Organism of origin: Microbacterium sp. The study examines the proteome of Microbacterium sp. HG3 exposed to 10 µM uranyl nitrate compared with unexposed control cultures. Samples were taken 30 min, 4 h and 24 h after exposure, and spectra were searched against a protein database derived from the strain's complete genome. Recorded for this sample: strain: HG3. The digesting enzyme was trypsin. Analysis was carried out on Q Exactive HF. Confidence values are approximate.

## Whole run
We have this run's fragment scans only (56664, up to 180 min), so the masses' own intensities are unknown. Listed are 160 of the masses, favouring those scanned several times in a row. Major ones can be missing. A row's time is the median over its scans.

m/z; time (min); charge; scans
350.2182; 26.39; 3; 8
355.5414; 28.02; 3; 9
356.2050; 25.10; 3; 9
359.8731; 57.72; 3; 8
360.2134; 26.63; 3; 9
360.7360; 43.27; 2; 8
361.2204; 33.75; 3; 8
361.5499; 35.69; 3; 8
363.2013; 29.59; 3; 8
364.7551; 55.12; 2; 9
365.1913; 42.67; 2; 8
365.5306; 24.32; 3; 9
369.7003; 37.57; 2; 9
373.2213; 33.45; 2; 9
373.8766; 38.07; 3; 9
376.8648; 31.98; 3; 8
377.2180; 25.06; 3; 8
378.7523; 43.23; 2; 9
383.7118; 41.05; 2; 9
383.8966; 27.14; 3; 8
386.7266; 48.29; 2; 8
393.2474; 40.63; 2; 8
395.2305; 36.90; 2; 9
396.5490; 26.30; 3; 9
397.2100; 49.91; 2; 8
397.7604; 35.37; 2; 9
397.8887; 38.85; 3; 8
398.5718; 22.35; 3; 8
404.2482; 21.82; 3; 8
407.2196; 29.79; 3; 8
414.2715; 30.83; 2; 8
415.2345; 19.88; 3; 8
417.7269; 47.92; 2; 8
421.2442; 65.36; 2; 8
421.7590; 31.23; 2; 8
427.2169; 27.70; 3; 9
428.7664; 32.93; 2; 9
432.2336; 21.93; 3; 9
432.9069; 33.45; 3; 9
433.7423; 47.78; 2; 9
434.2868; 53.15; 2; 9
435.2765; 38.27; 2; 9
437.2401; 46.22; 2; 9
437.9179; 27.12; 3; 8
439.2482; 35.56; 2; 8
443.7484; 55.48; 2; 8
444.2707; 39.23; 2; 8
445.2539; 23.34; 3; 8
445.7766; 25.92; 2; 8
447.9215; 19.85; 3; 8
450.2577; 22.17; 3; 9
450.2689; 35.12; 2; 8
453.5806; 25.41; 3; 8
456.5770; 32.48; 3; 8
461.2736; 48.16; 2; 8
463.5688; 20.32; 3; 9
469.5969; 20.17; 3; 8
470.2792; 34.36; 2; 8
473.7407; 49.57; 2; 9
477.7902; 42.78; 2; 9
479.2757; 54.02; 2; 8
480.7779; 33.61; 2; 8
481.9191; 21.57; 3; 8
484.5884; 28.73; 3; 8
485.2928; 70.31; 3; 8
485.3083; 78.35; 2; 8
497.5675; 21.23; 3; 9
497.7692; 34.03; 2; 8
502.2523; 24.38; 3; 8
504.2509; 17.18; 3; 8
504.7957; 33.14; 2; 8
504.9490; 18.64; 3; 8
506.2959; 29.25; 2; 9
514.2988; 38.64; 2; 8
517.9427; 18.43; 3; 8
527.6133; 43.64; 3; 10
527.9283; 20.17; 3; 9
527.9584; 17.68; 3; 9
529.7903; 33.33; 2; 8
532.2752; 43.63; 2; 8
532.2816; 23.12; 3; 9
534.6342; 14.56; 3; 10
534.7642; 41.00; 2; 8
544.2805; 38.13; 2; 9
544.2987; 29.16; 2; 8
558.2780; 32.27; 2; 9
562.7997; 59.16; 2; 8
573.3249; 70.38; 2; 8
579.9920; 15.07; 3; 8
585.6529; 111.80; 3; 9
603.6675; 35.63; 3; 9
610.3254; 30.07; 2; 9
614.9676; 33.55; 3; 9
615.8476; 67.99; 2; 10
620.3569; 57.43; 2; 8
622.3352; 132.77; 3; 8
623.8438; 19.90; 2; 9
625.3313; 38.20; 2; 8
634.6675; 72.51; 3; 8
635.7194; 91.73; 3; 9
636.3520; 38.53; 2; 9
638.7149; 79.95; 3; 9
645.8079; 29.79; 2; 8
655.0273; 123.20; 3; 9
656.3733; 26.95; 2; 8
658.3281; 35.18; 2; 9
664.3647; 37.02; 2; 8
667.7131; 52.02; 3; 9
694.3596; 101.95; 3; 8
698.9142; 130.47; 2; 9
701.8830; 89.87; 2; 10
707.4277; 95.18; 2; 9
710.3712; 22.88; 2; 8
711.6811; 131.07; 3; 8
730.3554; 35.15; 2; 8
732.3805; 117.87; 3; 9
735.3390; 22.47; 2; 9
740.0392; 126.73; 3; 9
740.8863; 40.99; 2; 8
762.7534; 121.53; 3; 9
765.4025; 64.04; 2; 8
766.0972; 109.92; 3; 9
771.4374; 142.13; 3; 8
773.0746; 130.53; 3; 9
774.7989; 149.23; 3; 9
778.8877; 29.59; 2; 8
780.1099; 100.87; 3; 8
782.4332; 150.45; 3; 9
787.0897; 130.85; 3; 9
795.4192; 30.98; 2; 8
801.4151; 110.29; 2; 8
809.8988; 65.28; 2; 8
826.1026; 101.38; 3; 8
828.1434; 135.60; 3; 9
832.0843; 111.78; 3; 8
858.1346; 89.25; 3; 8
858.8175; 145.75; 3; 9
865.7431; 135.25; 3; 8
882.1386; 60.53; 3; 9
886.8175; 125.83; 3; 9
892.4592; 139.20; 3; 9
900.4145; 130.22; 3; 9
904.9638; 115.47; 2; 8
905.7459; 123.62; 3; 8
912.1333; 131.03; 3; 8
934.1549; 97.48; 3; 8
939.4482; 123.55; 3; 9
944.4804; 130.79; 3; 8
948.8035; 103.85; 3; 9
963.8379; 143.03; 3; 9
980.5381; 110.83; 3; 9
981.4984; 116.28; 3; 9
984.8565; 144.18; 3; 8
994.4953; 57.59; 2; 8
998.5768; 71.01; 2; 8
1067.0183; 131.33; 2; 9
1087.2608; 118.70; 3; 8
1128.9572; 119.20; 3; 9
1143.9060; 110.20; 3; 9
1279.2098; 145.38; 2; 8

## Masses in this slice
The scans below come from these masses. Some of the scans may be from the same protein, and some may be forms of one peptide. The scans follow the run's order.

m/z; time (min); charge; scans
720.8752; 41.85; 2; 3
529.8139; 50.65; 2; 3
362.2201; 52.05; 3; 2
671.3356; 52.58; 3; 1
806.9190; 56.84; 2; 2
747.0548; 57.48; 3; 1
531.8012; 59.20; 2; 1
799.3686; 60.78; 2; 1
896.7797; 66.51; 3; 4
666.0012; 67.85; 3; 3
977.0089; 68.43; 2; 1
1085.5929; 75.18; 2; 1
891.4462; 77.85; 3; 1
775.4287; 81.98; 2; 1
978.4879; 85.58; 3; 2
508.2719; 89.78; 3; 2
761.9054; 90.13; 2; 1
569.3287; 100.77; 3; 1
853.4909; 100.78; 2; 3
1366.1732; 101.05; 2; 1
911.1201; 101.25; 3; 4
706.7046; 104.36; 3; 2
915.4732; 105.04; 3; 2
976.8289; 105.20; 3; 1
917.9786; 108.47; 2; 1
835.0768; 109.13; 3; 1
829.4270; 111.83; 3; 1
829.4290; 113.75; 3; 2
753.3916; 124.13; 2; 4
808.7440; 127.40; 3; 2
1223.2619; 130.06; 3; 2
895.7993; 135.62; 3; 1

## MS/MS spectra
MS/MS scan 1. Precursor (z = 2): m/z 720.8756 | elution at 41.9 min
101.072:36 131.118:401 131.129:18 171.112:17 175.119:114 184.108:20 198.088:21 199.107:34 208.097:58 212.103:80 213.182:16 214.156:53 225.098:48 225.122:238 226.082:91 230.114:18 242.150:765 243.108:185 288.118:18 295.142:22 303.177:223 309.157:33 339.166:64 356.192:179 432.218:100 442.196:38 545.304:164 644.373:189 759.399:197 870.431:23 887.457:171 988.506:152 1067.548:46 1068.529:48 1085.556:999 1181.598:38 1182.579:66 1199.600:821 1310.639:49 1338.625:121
Best hit: IQNPTQDVLEQR (0.99)
Labelled peaks:
y(9)	1085.56
y(10)	1199.60
b(2)	242.15
b(2)-NH3	225.12
y(2)	303.18
y(6)	759.40
y(5)	644.37
int QN	243.11
b(3)	356.19
y(7)	887.46
y(4)	545.30
y(8)	988.51
y(1)	175.12
y(3)	432.22
int NP	212.10
y(10)-NH3	1182.58
b(3)-NH3	339.17
a(2)	214.16
y(11)-NH3	1310.64
y(9)-NH3	1068.53
y(9)-H2O	1067.55
y(10)-H2O	1181.60
int PTQD	442.20
imm(Q)	101.07
int PT	199.11
y(7)-NH3	870.43
int NP-CO	184.11
int TQ	230.11
int PT-CO	171.11

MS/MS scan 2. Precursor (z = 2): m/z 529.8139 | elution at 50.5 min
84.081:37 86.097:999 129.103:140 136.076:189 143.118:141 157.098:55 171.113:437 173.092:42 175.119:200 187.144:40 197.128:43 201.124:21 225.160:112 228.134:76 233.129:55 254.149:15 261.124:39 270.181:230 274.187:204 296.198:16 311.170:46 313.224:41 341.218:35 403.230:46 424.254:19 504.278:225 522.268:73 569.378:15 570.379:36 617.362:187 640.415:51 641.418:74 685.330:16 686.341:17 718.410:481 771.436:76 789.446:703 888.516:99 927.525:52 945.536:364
Best hit: IGVATLTEVR (0.99)
Labelled peaks:
imm(L/I)	86.10
y(7)	789.45
y(6)	718.41
b(2)	171.11
y(9)	945.54
b(3)	270.18
y(4)	504.28
y(2)	274.19
y(1)	175.12
y(5)	617.36
a(2)	143.12
int GV-CO	129.10
y(8)	888.52
int GVA	228.13
y(7)-H2O	771.44
int GV	157.10
y(9)-H2O	927.53
y(3)	403.23
int AT	173.09
a(4)	313.22
b(4)	341.22
b(5)-H2O	424.25
Probable second peptide in the scan: RITVVAPYYPYSR [z=3] - y(4) 522.27, b(5) 569.38, b(6) 640.42, y(5) 685.33

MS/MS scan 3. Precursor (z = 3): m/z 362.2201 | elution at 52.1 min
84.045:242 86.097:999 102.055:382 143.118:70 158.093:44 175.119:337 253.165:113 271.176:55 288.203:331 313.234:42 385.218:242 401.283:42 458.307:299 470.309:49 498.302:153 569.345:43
Best hit: LRDLEGLLR (0.99)
Labelled peaks:
imm(L/I)	86.10
imm(E)	102.06
y(1)	175.12
y(2)	288.20
y(4)	458.31
b(3)	385.22
imm(E-H2O)	84.05
b(4)	498.30
b(2)-NH3	253.17
y(2)-NH3	271.18
a(4)	470.31
y(1)-NH3	158.09
y(5)-H2O	569.35
y(3)	401.28

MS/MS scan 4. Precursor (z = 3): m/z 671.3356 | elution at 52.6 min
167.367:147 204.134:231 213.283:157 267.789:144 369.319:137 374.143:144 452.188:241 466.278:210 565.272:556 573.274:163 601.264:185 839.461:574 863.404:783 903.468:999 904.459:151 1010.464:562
Best hit: AHQDLPSGGFVPM(+15.99)ENIVGK (0.90)
Labelled peaks:
y(8)	903.47
b(9)	863.40
y(8)-CH4SO	839.46
b(10)	1010.46
b(5)	565.27
b(4)	452.19
y(2)	204.13
int PM(+15.99)ENI	601.26

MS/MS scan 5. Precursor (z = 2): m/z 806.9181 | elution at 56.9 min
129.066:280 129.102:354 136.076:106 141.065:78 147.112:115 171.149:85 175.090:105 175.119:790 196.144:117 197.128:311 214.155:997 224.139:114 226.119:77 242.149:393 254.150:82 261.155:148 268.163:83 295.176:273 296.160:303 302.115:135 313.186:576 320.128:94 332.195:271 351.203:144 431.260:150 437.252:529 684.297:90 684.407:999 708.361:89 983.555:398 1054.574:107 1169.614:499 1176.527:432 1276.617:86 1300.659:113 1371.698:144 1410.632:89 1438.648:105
Best hit: LGAAM(+15.99)AEVHASLRDR (0.30); alternatively other (0.70)
Labelled peaks:
a(3)	214.16
y(1)	175.12
b(4)	313.19
b(3)	242.15
b(4)-H2O	295.18
y(12)	1371.70
b(3)-H2O	224.14
y(11)	1300.66

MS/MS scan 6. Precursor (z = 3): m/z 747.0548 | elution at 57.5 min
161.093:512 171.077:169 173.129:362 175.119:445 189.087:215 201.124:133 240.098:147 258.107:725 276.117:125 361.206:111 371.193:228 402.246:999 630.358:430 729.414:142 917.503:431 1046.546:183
Best hit: TSSLLVGHFNHESTVLDGGLR (0.90)
Labelled peaks:
y(4)	402.25
b(3)-H2O	258.11
a(2)	161.09
y(1)	175.12
y(9)	917.50
y(6)	630.36
int SL-CO	173.13
b(4)-H2O	371.19
b(2)	189.09
y(10)	1046.55
b(2)-H2O	171.08
int SL	201.12
b(3)	276.12

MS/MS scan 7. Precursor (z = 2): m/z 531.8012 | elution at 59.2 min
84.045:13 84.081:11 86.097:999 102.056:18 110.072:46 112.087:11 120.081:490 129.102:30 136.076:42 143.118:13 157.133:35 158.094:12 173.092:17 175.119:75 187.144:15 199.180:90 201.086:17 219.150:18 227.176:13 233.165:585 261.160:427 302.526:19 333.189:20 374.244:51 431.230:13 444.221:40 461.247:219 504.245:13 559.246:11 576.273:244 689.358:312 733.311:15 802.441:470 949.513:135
Best hit: IFLIDQGTR (0.99)
Labelled peaks:
imm(L/I)	86.10
a(2)	233.17
imm(F)	120.08
y(7)	802.44
b(2)	261.16
y(6)	689.36
y(5)	576.27
y(4)	461.25
y(8)	949.51
int LI-CO	199.18
y(1)	175.12
b(3)	374.24
y(4)-NH3	444.22
y(3)	333.19
imm(Q-NH3)	84.05
int LI	227.18
y(1)-NH3	158.09
y(5)-NH3	559.25
imm(R-NH3)	112.09

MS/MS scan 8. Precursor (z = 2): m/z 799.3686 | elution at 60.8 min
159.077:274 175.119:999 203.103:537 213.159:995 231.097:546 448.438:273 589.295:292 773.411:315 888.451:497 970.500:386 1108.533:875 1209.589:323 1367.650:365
Best hit: TEGTTGYDALADIDR (0.99)
Labelled peaks:
y(1)	175.12
y(10)	1108.53
b(2)	231.10
a(2)	203.10
y(8)	888.45
y(13)	1367.65
y(11)	1209.59
y(7)	773.41
y(5)	589.30
int GT	159.08

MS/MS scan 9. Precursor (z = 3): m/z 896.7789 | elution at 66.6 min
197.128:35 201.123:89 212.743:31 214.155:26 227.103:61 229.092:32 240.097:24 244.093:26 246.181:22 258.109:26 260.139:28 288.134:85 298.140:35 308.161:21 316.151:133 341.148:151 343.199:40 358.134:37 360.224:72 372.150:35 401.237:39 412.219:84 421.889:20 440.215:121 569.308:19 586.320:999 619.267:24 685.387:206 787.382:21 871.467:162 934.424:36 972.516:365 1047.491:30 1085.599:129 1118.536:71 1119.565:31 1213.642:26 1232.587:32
Best hit: VTDIKDDM(+15.99)LANNEQITWVPENVK (0.99)
Labelled peaks:
y(5)	586.32
y(8)	972.52
y(6)	685.39
y(7)	871.47
int PEN	341.15
b(3)	316.15
y(9)	1085.60
int VPEN	440.22
b(2)	201.12
int TW	288.13
y(3)	360.22
b(10)	1118.54
int PE	227.10
y(6)++	343.20
int NNE	358.13
b(8)	934.42
int NEQ	372.15
b(3)-H2O	298.14
int VP	197.13
int NN	229.09
b(11)	1232.59
b(9)	1047.49
int TW-CO	260.14
int NE	244.09
int EQ	258.11
int EQ-H2O	240.10
y(2)	246.18
b(7)	787.38

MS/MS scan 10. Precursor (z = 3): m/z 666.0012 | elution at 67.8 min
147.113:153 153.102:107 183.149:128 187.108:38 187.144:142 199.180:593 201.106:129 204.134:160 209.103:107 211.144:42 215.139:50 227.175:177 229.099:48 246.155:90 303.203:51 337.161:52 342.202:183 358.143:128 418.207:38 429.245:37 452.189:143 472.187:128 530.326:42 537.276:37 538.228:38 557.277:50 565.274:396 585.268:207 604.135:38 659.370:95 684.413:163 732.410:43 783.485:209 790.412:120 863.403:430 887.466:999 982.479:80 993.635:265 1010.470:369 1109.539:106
Against scan 4, the neutral mass is about 16.00 Da lighter. The peaks in common include that scan's b(4), b(5), b(9), b(10) and y(2). Shifted by that mass: that scan's y(8) to 887.47.
Best hit: AHQDLPSGGFVPMENIVGK (0.99)
Labelled peaks:
y(8)	887.47
b(9)	863.40
b(5)	565.27
b(10)	1010.47
int PMENI	585.27
y(2)	204.13
y(1)	147.11
b(4)	452.19
int PM-CO	201.11
int LP-CO	183.15
int PME	358.14
int PMEN	472.19
y(7)	790.41
b(2)	209.10
b(11)	1109.54
y(6)	659.37
a(10)	982.48
b(3)	337.16
y(3)	303.20
int PM	229.10
y(5)	530.33
int LP	211.14
y(2)-NH3	187.11
a(5)	537.28

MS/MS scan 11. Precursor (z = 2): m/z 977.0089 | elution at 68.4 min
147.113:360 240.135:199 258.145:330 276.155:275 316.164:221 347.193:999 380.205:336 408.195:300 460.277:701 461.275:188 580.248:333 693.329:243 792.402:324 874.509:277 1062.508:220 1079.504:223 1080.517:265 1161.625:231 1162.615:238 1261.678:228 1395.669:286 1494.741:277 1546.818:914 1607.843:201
Best hit: AAQHGDLVEGTPFAVIAEK (0.99)
Labelled peaks:
y(3)	347.19
y(4)	460.28
y(1)	147.11
a(4)	380.21
b(6)	580.25
y(2)-H2O	258.15
b(8)	792.40
b(4)	408.20
y(8)	874.51
y(2)	276.16
b(7)	693.33
y(11)	1161.63
b(11)	1079.50
int PFA	316.16

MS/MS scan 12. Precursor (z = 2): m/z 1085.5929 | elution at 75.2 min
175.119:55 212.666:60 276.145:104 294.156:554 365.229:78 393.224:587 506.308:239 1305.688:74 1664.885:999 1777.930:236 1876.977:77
Best hit: GVHVLPVYGGQGYGVQLSALR (0.90)
Labelled peaks:
y(16)	1664.89
b(4)	393.22
b(3)	294.16
b(5)	506.31
b(3)-H2O	276.15
a(4)	365.23
y(13)	1305.69
y(1)	175.12

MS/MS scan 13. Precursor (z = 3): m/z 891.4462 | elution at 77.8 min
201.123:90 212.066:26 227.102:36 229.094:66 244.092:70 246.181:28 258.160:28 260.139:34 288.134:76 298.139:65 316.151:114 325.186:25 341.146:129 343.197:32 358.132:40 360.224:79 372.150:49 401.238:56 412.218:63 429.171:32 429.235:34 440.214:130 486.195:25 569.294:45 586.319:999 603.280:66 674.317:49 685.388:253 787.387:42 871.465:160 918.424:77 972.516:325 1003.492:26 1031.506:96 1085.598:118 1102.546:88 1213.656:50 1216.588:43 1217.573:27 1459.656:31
Compared with scan 9, this peptide measures about 16.00 Da lighter. Shared peaks include that scan's y(2), y(3), y(5), y(6), y(6)++, y(7), y(8) and y(9). Moved by the same mass: scan 9's b(8) to 918.42, b(9) to 1031.51, b(10) to 1102.55, b(11) to 1216.59.
Best hit: VTDIKDDMLANNEQITWVPENVK (0.99)
Labelled peaks:
y(5)	586.32
y(8)	972.52
y(6)	685.39
y(7)	871.47
int VPEN	440.21
int PEN	341.15
y(9)	1085.60
b(3)	316.15
b(9)	1031.51
b(2)	201.12
b(10)	1102.55
y(3)	360.22
b(8)	918.42
int TW	288.13
int NE	244.09
int NN	229.09
b(3)-H2O	298.14
a(4)	401.24
y(10)	1213.66
int NEQ	372.15
y(5)-NH3	569.29
b(11)	1216.59
b(7)	787.39
int PE	227.10
int TW-CO	260.14
b(4)	429.24
y(6)++	343.20
int ANNE	429.17
y(2)	246.18
int NNEQ	486.20

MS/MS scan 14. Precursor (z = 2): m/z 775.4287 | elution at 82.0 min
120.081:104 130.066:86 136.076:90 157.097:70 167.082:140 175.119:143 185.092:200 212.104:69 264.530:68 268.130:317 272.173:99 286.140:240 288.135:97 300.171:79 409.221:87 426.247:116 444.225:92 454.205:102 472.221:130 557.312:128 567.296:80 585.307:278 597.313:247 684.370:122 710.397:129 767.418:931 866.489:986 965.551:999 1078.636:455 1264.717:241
Best hit: PSTWLVVGLGNPGPR (0.99)
Labelled peaks:
y(10)	965.55
y(9)	866.49
y(8)	767.42
y(11)	1078.64
b(3)-H2O	268.13
b(5)	585.31
y(6)	597.31
y(12)	1264.72
b(3)	286.14
b(2)	185.09
y(1)	175.12
b(2)-H2O	167.08
b(4)	472.22
y(7)	710.40
a(5)	557.31
b(6)	684.37
y(4)	426.25
b(4)-H2O	454.21
y(2)	272.17
int TW	288.14
a(4)	444.23
y(4)-NH3	409.22
b(5)-H2O	567.30
int WL	300.17
a(2)	157.10
int NP	212.10

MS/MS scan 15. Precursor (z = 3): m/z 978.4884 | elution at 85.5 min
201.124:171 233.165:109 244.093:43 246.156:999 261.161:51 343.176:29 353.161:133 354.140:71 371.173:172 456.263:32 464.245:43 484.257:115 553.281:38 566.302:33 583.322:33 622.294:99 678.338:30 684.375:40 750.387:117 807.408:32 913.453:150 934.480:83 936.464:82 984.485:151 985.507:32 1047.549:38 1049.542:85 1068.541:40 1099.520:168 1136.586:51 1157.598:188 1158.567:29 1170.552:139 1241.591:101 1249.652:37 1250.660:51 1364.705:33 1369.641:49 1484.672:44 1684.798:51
Best hit: VTPSWIVSHEISLDQAADAYKNFDAR (0.99)
Labelled peaks:
y(2)	246.16
int PSW	371.17
b(2)	201.12
y(9)	1099.52
y(8)	984.49
y(7)	913.45
y(10)	1170.55
int PSW-H2O	353.16
y(6)	750.39
int PSWI	484.26
y(11)	1241.59
y(5)	622.29
int SHE	354.14
b(10)	1136.59
b(11) 13C	1250.66
y(15)	1684.80
y(12)	1369.64
y(13)	1484.67
int DQ	244.09
b(6)	684.38
b(5)-H2O	553.28
b(11)	1249.65
int PSWIV	583.32
y(3)-H2O	343.18

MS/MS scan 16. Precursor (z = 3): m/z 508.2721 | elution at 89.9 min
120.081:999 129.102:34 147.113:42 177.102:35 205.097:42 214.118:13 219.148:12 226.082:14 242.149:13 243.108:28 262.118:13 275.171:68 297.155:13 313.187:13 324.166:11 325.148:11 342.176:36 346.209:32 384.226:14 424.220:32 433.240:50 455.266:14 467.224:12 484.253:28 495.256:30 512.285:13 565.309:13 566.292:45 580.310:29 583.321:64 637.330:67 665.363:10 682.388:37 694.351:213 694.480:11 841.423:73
Best hit: QNVVAAVFGGFSAGAK (0.99)
Labelled peaks:
imm(F)	120.08
y(8)	694.35
y(9)	841.42
y(3)	275.17
y(7)	637.33
b(6)	583.32
y(5)	433.24
b(6)-NH3	566.29
y(1)	147.11
int FG	205.10
b(7)	682.39
b(3)	342.18
int FG-CO	177.10
y(1)-H2O	129.10
y(4)	346.21
b(4)-NH3	424.22
b(5)-NH3	495.26
y(6)	580.31
b(2)	243.11
b(2)-NH3	226.08
int NVVA	384.23
int FGG	262.12
b(5)	512.29
int NV	214.12
b(6)-H2O	565.31
int NVV	313.19
int VAA	242.15
b(3)-H2O	324.17
b(3)-NH3	325.15
b(7)-NH3	665.36

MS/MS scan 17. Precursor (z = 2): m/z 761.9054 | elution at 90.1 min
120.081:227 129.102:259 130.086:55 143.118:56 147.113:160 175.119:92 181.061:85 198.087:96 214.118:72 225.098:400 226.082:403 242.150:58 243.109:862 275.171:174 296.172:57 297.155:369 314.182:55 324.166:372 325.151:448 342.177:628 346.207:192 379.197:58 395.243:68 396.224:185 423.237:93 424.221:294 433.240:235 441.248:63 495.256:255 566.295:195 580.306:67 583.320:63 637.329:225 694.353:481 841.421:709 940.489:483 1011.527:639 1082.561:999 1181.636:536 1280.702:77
The same neutral mass as scan 16, in a different charge state and at about the same time. Shared peaks include scan 16's y(1), y(3), y(4), y(5), y(6), y(7), y(8) and y(9).
Best hit: QNVVAAVFGGFSAGAK (0.99)
Labelled peaks:
y(12)	1082.56
b(2)	243.11
y(9)	841.42
y(11)	1011.53
b(3)	342.18
y(13)	1181.64
y(10)	940.49
y(8)	694.35
b(3)-NH3	325.15
b(2)-NH3	226.08
b(2)-H2O	225.10
b(3)-H2O	324.17
b(4)-NH3	424.22
y(1)-H2O	129.10
b(5)-NH3	495.26
y(5)	433.24
imm(F)	120.08
y(7)	637.33
b(6)-NH3	566.30
y(4)	346.21
y(3)	275.17
y(1)	147.11
b(4)-H2O	423.24
y(14)	1280.70
int NV	214.12
y(6)	580.31
b(4)	441.25
b(6)	583.32
int VAA	242.15
y(1)-NH3	130.09
a(3)	314.18

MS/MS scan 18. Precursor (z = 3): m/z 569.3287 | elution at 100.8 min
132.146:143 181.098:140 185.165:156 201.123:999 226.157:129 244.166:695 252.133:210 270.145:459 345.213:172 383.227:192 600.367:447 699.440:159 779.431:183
Best hit: DLPTAIPEGLVIAATPK (0.90)
Labelled peaks:
a(2)	201.12
y(2)	244.17
int PTA	270.15
y(6)	600.37
int PTA-H2O	252.13
int LPTA	383.23
y(3)	345.21
y(7)	699.44
y(2)-H2O	226.16

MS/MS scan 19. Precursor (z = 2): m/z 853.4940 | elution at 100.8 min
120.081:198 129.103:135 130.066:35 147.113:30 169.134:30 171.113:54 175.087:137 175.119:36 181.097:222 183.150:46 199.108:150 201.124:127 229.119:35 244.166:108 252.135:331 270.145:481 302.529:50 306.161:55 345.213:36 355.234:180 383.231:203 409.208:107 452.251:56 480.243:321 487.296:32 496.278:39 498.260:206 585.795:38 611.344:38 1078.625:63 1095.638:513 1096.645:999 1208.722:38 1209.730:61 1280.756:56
Best hit: DLPTAIPEGLVIAATPK (0.90)
Labelled peaks:
y(11)	1095.64
int PTA	270.15
int PTA-H2O	252.14
b(5)-H2O	480.24
b(5)	498.26
int LPTA	383.23
int VIAA	355.23
y(1)-H2O	129.10
a(2)	201.12
y(2)	244.17
b(4)-H2O	409.21
y(11)-NH3	1078.63
int PEGLV	496.28
b(6)	611.34
y(12)	1208.72
y(3)	345.21
b(2)	229.12
y(5)	487.30
y(1)	147.11

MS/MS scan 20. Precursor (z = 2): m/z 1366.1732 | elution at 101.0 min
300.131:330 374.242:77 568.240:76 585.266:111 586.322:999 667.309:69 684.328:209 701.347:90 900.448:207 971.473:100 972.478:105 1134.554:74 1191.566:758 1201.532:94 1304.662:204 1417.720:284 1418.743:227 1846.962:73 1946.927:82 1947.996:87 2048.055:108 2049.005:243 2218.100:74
Best hit: NGQVDAVTTDEAILIGYAAQDPDNLK (0.99)
Labelled peaks:
y(5)	586.32
y(11)	1191.57
b(3)	300.13
y(13)	1417.72
b(7)	684.33
y(8)	900.45
y(12)	1304.66
b(6)	585.27
y(19)	2048.06
y(9) 13C	972.48
y(9)	971.47
b(12)	1201.53
y(6)	701.35
y(3)	374.24
b(6)-NH3	568.24
y(21)	2218.10
y(10)	1134.55
b(7)-NH3	667.31

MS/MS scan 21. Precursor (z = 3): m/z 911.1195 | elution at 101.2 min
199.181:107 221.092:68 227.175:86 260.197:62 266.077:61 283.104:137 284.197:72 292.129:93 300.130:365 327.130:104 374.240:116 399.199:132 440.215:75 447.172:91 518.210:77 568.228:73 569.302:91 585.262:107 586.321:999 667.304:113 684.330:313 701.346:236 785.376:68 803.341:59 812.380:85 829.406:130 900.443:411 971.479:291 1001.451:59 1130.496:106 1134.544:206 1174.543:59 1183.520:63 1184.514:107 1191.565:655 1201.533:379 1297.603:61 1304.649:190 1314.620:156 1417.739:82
Same neutral mass as scan 20, in a different charge state and at about the same time. Shared peaks include scan 20's y(5), y(6), y(8), y(9), y(10), y(11), y(12) and y(13).
Best hit: NGQVDAVTTDEAILIGYAAQDPDNLK (0.99)
Labelled peaks:
y(5)	586.32
y(11)	1191.57
y(8)	900.44
b(12)	1201.53
b(3)	300.13
b(7)	684.33
y(9)	971.48
y(6)	701.35
y(10)	1134.54
y(12)	1304.65
b(13)	1314.62
b(3)-NH3	283.10
b(4)	399.20
y(7)	829.41
y(3)	374.24
b(7)-NH3	667.30
b(12)-NH3	1184.51
int IL-CO	199.18
b(6)	585.26
b(11)	1130.50
int PDN	327.13
int GYA	292.13
int TTDE	447.17
int IL	227.18
y(7)-NH3	812.38
y(13)	1417.74
int PDNL	440.22
int LIG	284.20
b(8)	785.38
int GY	221.09
b(12)-H2O	1183.52
y(2)	260.20
b(13)-NH3	1297.60
b(10)	1001.45
y(11)-NH3	1174.54

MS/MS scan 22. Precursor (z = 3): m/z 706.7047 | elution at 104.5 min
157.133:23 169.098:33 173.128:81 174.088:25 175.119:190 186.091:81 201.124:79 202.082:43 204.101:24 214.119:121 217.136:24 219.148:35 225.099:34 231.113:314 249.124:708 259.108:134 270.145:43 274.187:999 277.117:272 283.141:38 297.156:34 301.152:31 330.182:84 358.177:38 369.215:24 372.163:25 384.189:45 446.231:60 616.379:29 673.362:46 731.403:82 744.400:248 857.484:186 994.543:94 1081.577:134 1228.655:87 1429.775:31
Best hit: EFVNSLSLFSHLANIGDVR (0.99)
Labelled peaks:
y(2)	274.19
a(2)	249.12
b(2)	277.12
y(7)	744.40
y(1)	175.12
y(8)	857.48
b(2)-H2O	259.11
y(10)	1081.58
int VN	214.12
y(9)	994.54
int SL-CO	173.13
int SL	201.12
y(4)	446.23
y(6)	673.36
int NS	202.08
int VNS-H2O	283.14
b(3)-H2O	358.18
int SH	225.10
int VNS	301.15
int NS-CO	174.09

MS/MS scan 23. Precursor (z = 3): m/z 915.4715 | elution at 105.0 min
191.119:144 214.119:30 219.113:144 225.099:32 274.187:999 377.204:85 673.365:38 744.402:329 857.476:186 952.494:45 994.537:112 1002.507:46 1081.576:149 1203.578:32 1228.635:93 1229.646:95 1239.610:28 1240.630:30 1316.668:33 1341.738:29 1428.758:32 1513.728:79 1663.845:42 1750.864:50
Against scan 22, the neutral mass is about 626.30 Da heavier. Recurring here: scan 22's y(2), y(6), y(7), y(8), y(9) and y(10).
Best hit: GGVEAGREFVNSLSLFSHLANIGDVR (0.90)
Labelled peaks:
y(2)	274.19
y(7)	744.40
y(8)	857.48
y(10)	1081.58
y(9)	994.54
y(11) 13C	1229.65
y(11)	1228.64
b(17)	1750.86
b(10)	1002.51
b(16)	1663.85
y(6)	673.37
b(13)	1316.67
y(13)	1428.76
b(12)	1203.58
int SH	225.10
b(3)	214.12
y(12)	1341.74

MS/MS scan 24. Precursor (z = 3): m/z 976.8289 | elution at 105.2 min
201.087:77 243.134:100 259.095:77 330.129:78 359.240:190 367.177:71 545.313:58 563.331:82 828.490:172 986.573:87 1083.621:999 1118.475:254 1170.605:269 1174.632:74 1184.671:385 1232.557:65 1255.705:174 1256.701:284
Best hit: TQHTFSSEAELEEALATPSAGLIADLAR (0.90)
Labelled peaks:
y(11)	1083.62
y(12)	1184.67
b(10)	1118.48
y(3)	359.24
y(13)	1255.71
y(8)	828.49
int EL	243.13
y(10)	986.57
int EAE	330.13
int EA	201.09
int EE	259.10
b(3)	367.18
y(5)	545.31

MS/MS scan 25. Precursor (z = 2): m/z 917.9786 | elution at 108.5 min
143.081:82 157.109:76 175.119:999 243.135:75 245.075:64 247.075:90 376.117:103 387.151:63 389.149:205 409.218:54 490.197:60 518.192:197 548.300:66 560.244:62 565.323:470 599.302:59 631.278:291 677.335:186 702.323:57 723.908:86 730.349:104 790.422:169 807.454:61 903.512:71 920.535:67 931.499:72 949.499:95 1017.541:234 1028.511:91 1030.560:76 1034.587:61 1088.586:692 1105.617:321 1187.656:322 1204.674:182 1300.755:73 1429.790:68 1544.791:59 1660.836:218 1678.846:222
Best hit: AAMDELVANLIEAYRR (0.99)
Labelled peaks:
y(1)	175.12
y(9)-NH3	1088.59
y(4)	565.32
y(10)-NH3	1187.66
y(9)	1105.62
b(6)	631.28
y(8)-NH3	1017.54
b(15)	1660.84
b(4)	389.15
b(5)	518.19
y(5)-NH3	677.34
y(10)	1204.67
y(6)-NH3	790.42
b(7)	730.35
int MDE	376.12
b(10)	1028.51
int MD	247.08
y(12)++	723.91
b(2)	143.08
y(1)-H2O	157.11
int EL	243.14
y(11)-NH3	1300.76
y(7)-NH3	903.51
y(12)-NH3	1429.79
y(7)	920.54
y(4)-NH3	548.30
int DE	245.08
y(6)	807.45
y(8)	1034.59
a(5)	490.20
y(13)-NH3	1544.79

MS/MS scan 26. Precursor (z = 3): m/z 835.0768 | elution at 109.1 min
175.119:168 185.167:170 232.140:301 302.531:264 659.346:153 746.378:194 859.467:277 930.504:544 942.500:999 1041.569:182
Best hit: DKDATDEETVEQLVALSQAIDGR (0.90)
Labelled peaks:
y(9)	930.50
y(2)	232.14
y(8)	859.47
y(7)	746.38
y(1)	175.12
y(6)	659.35

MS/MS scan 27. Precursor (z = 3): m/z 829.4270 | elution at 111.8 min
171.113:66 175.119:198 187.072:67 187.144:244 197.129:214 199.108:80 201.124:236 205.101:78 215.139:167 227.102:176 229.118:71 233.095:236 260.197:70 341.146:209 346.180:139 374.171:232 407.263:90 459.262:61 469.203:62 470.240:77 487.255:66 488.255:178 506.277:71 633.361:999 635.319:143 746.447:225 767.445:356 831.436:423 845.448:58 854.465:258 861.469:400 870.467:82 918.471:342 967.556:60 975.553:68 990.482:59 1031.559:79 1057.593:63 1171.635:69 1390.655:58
Best hit: TMLAALGLDTPGADGALSPVEALM(+15.99)R (0.90)
Labelled peaks:
y(7)	831.44
y(7)-CH4SO	767.45
y(8)	918.47
b(2)	233.10
int PGAD	341.15
y(1)	175.12
b(5)	488.26
y(5)	635.32
b(3)	346.18
y(9)	1031.56
a(2)	205.10
b(5)-H2O	470.24
y(4)	506.28
int PGADGA	469.20
y(9)-CH4SO	967.56

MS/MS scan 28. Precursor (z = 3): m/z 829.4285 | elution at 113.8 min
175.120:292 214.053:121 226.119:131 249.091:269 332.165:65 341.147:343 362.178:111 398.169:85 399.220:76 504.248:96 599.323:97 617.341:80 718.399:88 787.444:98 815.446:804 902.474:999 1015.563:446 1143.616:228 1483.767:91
Best hit: TM(+15.99)LAALGLDTPGADGALSPVEALMR (0.99)
Labelled peaks:
b(9)	902.47
y(7)	815.45
y(9)	1015.56
int PGAD	341.15
y(1)	175.12
b(2)	249.09
y(11)	1143.62
int PGA	226.12
b(3)	362.18
b(8)	787.44
b(6)-H2O	599.32
b(5)	504.25
y(15)	1483.77
y(6)	718.40
int PGADG	398.17
b(6)	617.34
y(7)-H2O++	399.22
int M(+15.99)LA	332.17

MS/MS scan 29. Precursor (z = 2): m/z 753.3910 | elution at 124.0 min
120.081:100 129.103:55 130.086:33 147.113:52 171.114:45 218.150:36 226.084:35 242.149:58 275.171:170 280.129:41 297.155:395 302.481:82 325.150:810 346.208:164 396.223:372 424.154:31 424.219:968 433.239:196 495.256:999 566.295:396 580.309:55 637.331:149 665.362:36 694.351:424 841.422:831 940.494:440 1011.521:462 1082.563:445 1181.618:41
Against scan 16, this peptide measures about 17.03 Da lighter. The peaks in common include scan 16's y(1), y(3), y(4), y(5), y(6), y(7), y(8) and y(9). Shifted by that mass: scan 16's b(2) to 226.08, b(3) to 325.15, b(5) to 495.26, b(6) to 566.30, b(7) to 665.36.
Best hit: (-17.03)-QNVVAAVFGGFSAGAK (0.99)
Labelled peaks:
b(5)	495.26
b(4)	424.22
y(9)	841.42
b(3)	325.15
y(11)	1011.52
y(12)	1082.56
y(10)	940.49
y(8)	694.35
b(6)	566.30
a(3)	297.16
a(4)	396.22
y(5)	433.24
y(3)	275.17
y(4)	346.21
y(7)	637.33
imm(F)	120.08
int VAA	242.15
y(1)-H2O	129.10
y(6)	580.31
y(1)	147.11
int VA	171.11
y(2)	218.15
b(7)	665.36
b(2)	226.08
y(1)-NH3	130.09

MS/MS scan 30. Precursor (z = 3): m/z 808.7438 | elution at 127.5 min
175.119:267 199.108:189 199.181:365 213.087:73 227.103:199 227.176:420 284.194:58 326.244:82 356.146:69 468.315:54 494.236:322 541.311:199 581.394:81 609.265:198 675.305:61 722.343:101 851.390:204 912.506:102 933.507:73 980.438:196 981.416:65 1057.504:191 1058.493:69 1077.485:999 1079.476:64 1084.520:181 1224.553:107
Best hit: LLLAALDSELSAFPEELDGFDR selected as M+3 (0.90)
Labelled peaks:
y(9)	1077.49
b(2)	227.18
a(2)	199.18
y(4)	494.24
y(1)	175.12
y(7)	851.39
int PE	227.10
y(5)	609.27
y(8)	980.44
int PE-CO	199.11
y(10)	1224.55
y(6)	722.34
int PEE	356.15

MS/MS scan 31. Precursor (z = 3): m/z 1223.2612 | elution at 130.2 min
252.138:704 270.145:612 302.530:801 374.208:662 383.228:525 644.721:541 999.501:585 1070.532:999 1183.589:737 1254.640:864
Best hit: ATPIYQTTSYVFDSADHAANLFALAEFGNIYTR (0.60); alternatively other (0.40)
Labelled peaks:
y(9)	1070.53
y(11)	1254.64
y(10)	1183.59
b(3)-H2O	252.14
int PIY	374.21
b(3)	270.15
y(8)	999.50
b(4)	383.23

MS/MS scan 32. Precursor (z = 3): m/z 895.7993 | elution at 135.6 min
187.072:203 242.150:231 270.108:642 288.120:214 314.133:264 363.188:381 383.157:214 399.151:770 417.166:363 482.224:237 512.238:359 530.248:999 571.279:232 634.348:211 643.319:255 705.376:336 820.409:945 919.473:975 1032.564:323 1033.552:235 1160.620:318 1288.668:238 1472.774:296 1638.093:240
Best hit: DATELISPESVAALQQLVDAGTLTDK (0.99)
Labelled peaks:
b(5)	530.25
y(9)	919.47
y(8)	820.41
b(4)-H2O	399.15
b(3)-H2O	270.11
y(3)	363.19
b(4)	417.17
b(5)-H2O	512.24
y(7)	705.38
y(10)	1032.56
y(11)	1160.62
y(14)	1472.77
int SPE	314.13
b(6)	643.32
y(12)	1288.67
int LQ	242.15
b(3)	288.12
y(6)	634.35
b(2)	187.07

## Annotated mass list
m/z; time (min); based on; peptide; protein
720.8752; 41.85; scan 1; IQNPTQDVLEQR; Bifunctional o-acetylhomoserine/o-acetylserine sulfhydrylase (A0AAJ5SJU6)
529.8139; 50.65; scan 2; IGVATLTEVR; -
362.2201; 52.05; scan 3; LRDLEGLLR; -
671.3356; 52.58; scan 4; AHQDLPSGGFVPM(+15.99)ENIVGK; -
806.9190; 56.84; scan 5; LGAAM(+15.99)AEVHASLRDR (only a guess); -
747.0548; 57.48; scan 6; TSSLLVGHFNHESTVLDGGLR; -
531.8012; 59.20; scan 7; IFLIDQGTR; -
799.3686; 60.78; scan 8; TEGTTGYDALADIDR; -
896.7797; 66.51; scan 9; VTDIKDDM(+15.99)LANNEQITWVPENVK; -
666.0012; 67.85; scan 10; AHQDLPSGGFVPMENIVGK; -
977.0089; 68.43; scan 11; AAQHGDLVEGTPFAVIAEK; -
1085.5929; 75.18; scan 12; GVHVLPVYGGQGYGVQLSALR; -
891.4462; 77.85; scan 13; VTDIKDDMLANNEQITWVPENVK; -
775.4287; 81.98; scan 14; PSTWLVVGLGNPGPR; -
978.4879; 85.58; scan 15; VTPSWIVSHEISLDQAADAYKNFDAR; -
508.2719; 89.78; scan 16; QNVVAAVFGGFSAGAK; -
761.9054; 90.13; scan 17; QNVVAAVFGGFSAGAK; -
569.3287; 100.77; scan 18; DLPTAIPEGLVIAATPK; -
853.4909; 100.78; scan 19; DLPTAIPEGLVIAATPK; -
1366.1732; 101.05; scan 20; NGQVDAVTTDEAILIGYAAQDPDNLK; -
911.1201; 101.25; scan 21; NGQVDAVTTDEAILIGYAAQDPDNLK; -
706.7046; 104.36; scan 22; EFVNSLSLFSHLANIGDVR; Bifunctional o-acetylhomoserine/o-acetylserine sulfhydrylase (A0AAJ5SJU6)
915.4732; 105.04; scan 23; GGVEAGREFVNSLSLFSHLANIGDVR; Bifunctional o-acetylhomoserine/o-acetylserine sulfhydrylase (A0AAJ5SJU6)
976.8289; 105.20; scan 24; TQHTFSSEAELEEALATPSAGLIADLAR; -
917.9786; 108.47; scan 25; AAMDELVANLIEAYRR; -
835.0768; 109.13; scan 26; DKDATDEETVEQLVALSQAIDGR; -
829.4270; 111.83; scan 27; TMLAALGLDTPGADGALSPVEALM(+15.99)R; -
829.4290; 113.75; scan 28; TM(+15.99)LAALGLDTPGADGALSPVEALMR; -
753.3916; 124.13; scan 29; (-17.03)-QNVVAAVFGGFSAGAK; -
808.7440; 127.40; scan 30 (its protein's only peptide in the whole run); LLLAALDSELSAFPEELDGFDR selected as M+3; Nucleoside phosphorylase (A0AAD3X2L2) (rests on one peptide)
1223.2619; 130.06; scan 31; ATPIYQTTSYVFDSADHAANLFALAEFGNIYTR (uncertain); Bifunctional o-acetylhomoserine/o-acetylserine sulfhydrylase (A0AAJ5SJU6), if the peptide is right
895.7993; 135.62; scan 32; DATELISPESVAALQQLVDAGTLTDK; -

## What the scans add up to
- Scans 1, 22 and 23: 3 peptides of Bifunctional o-acetylhomoserine/o-acetylserine sulfhydrylase (PWF71_10400, A0AAJ5SJU6, Microbacterium maritypicum). These scans cover residues 61-72 and 354-379 of its 440 residues. Scan 31 may belong here too.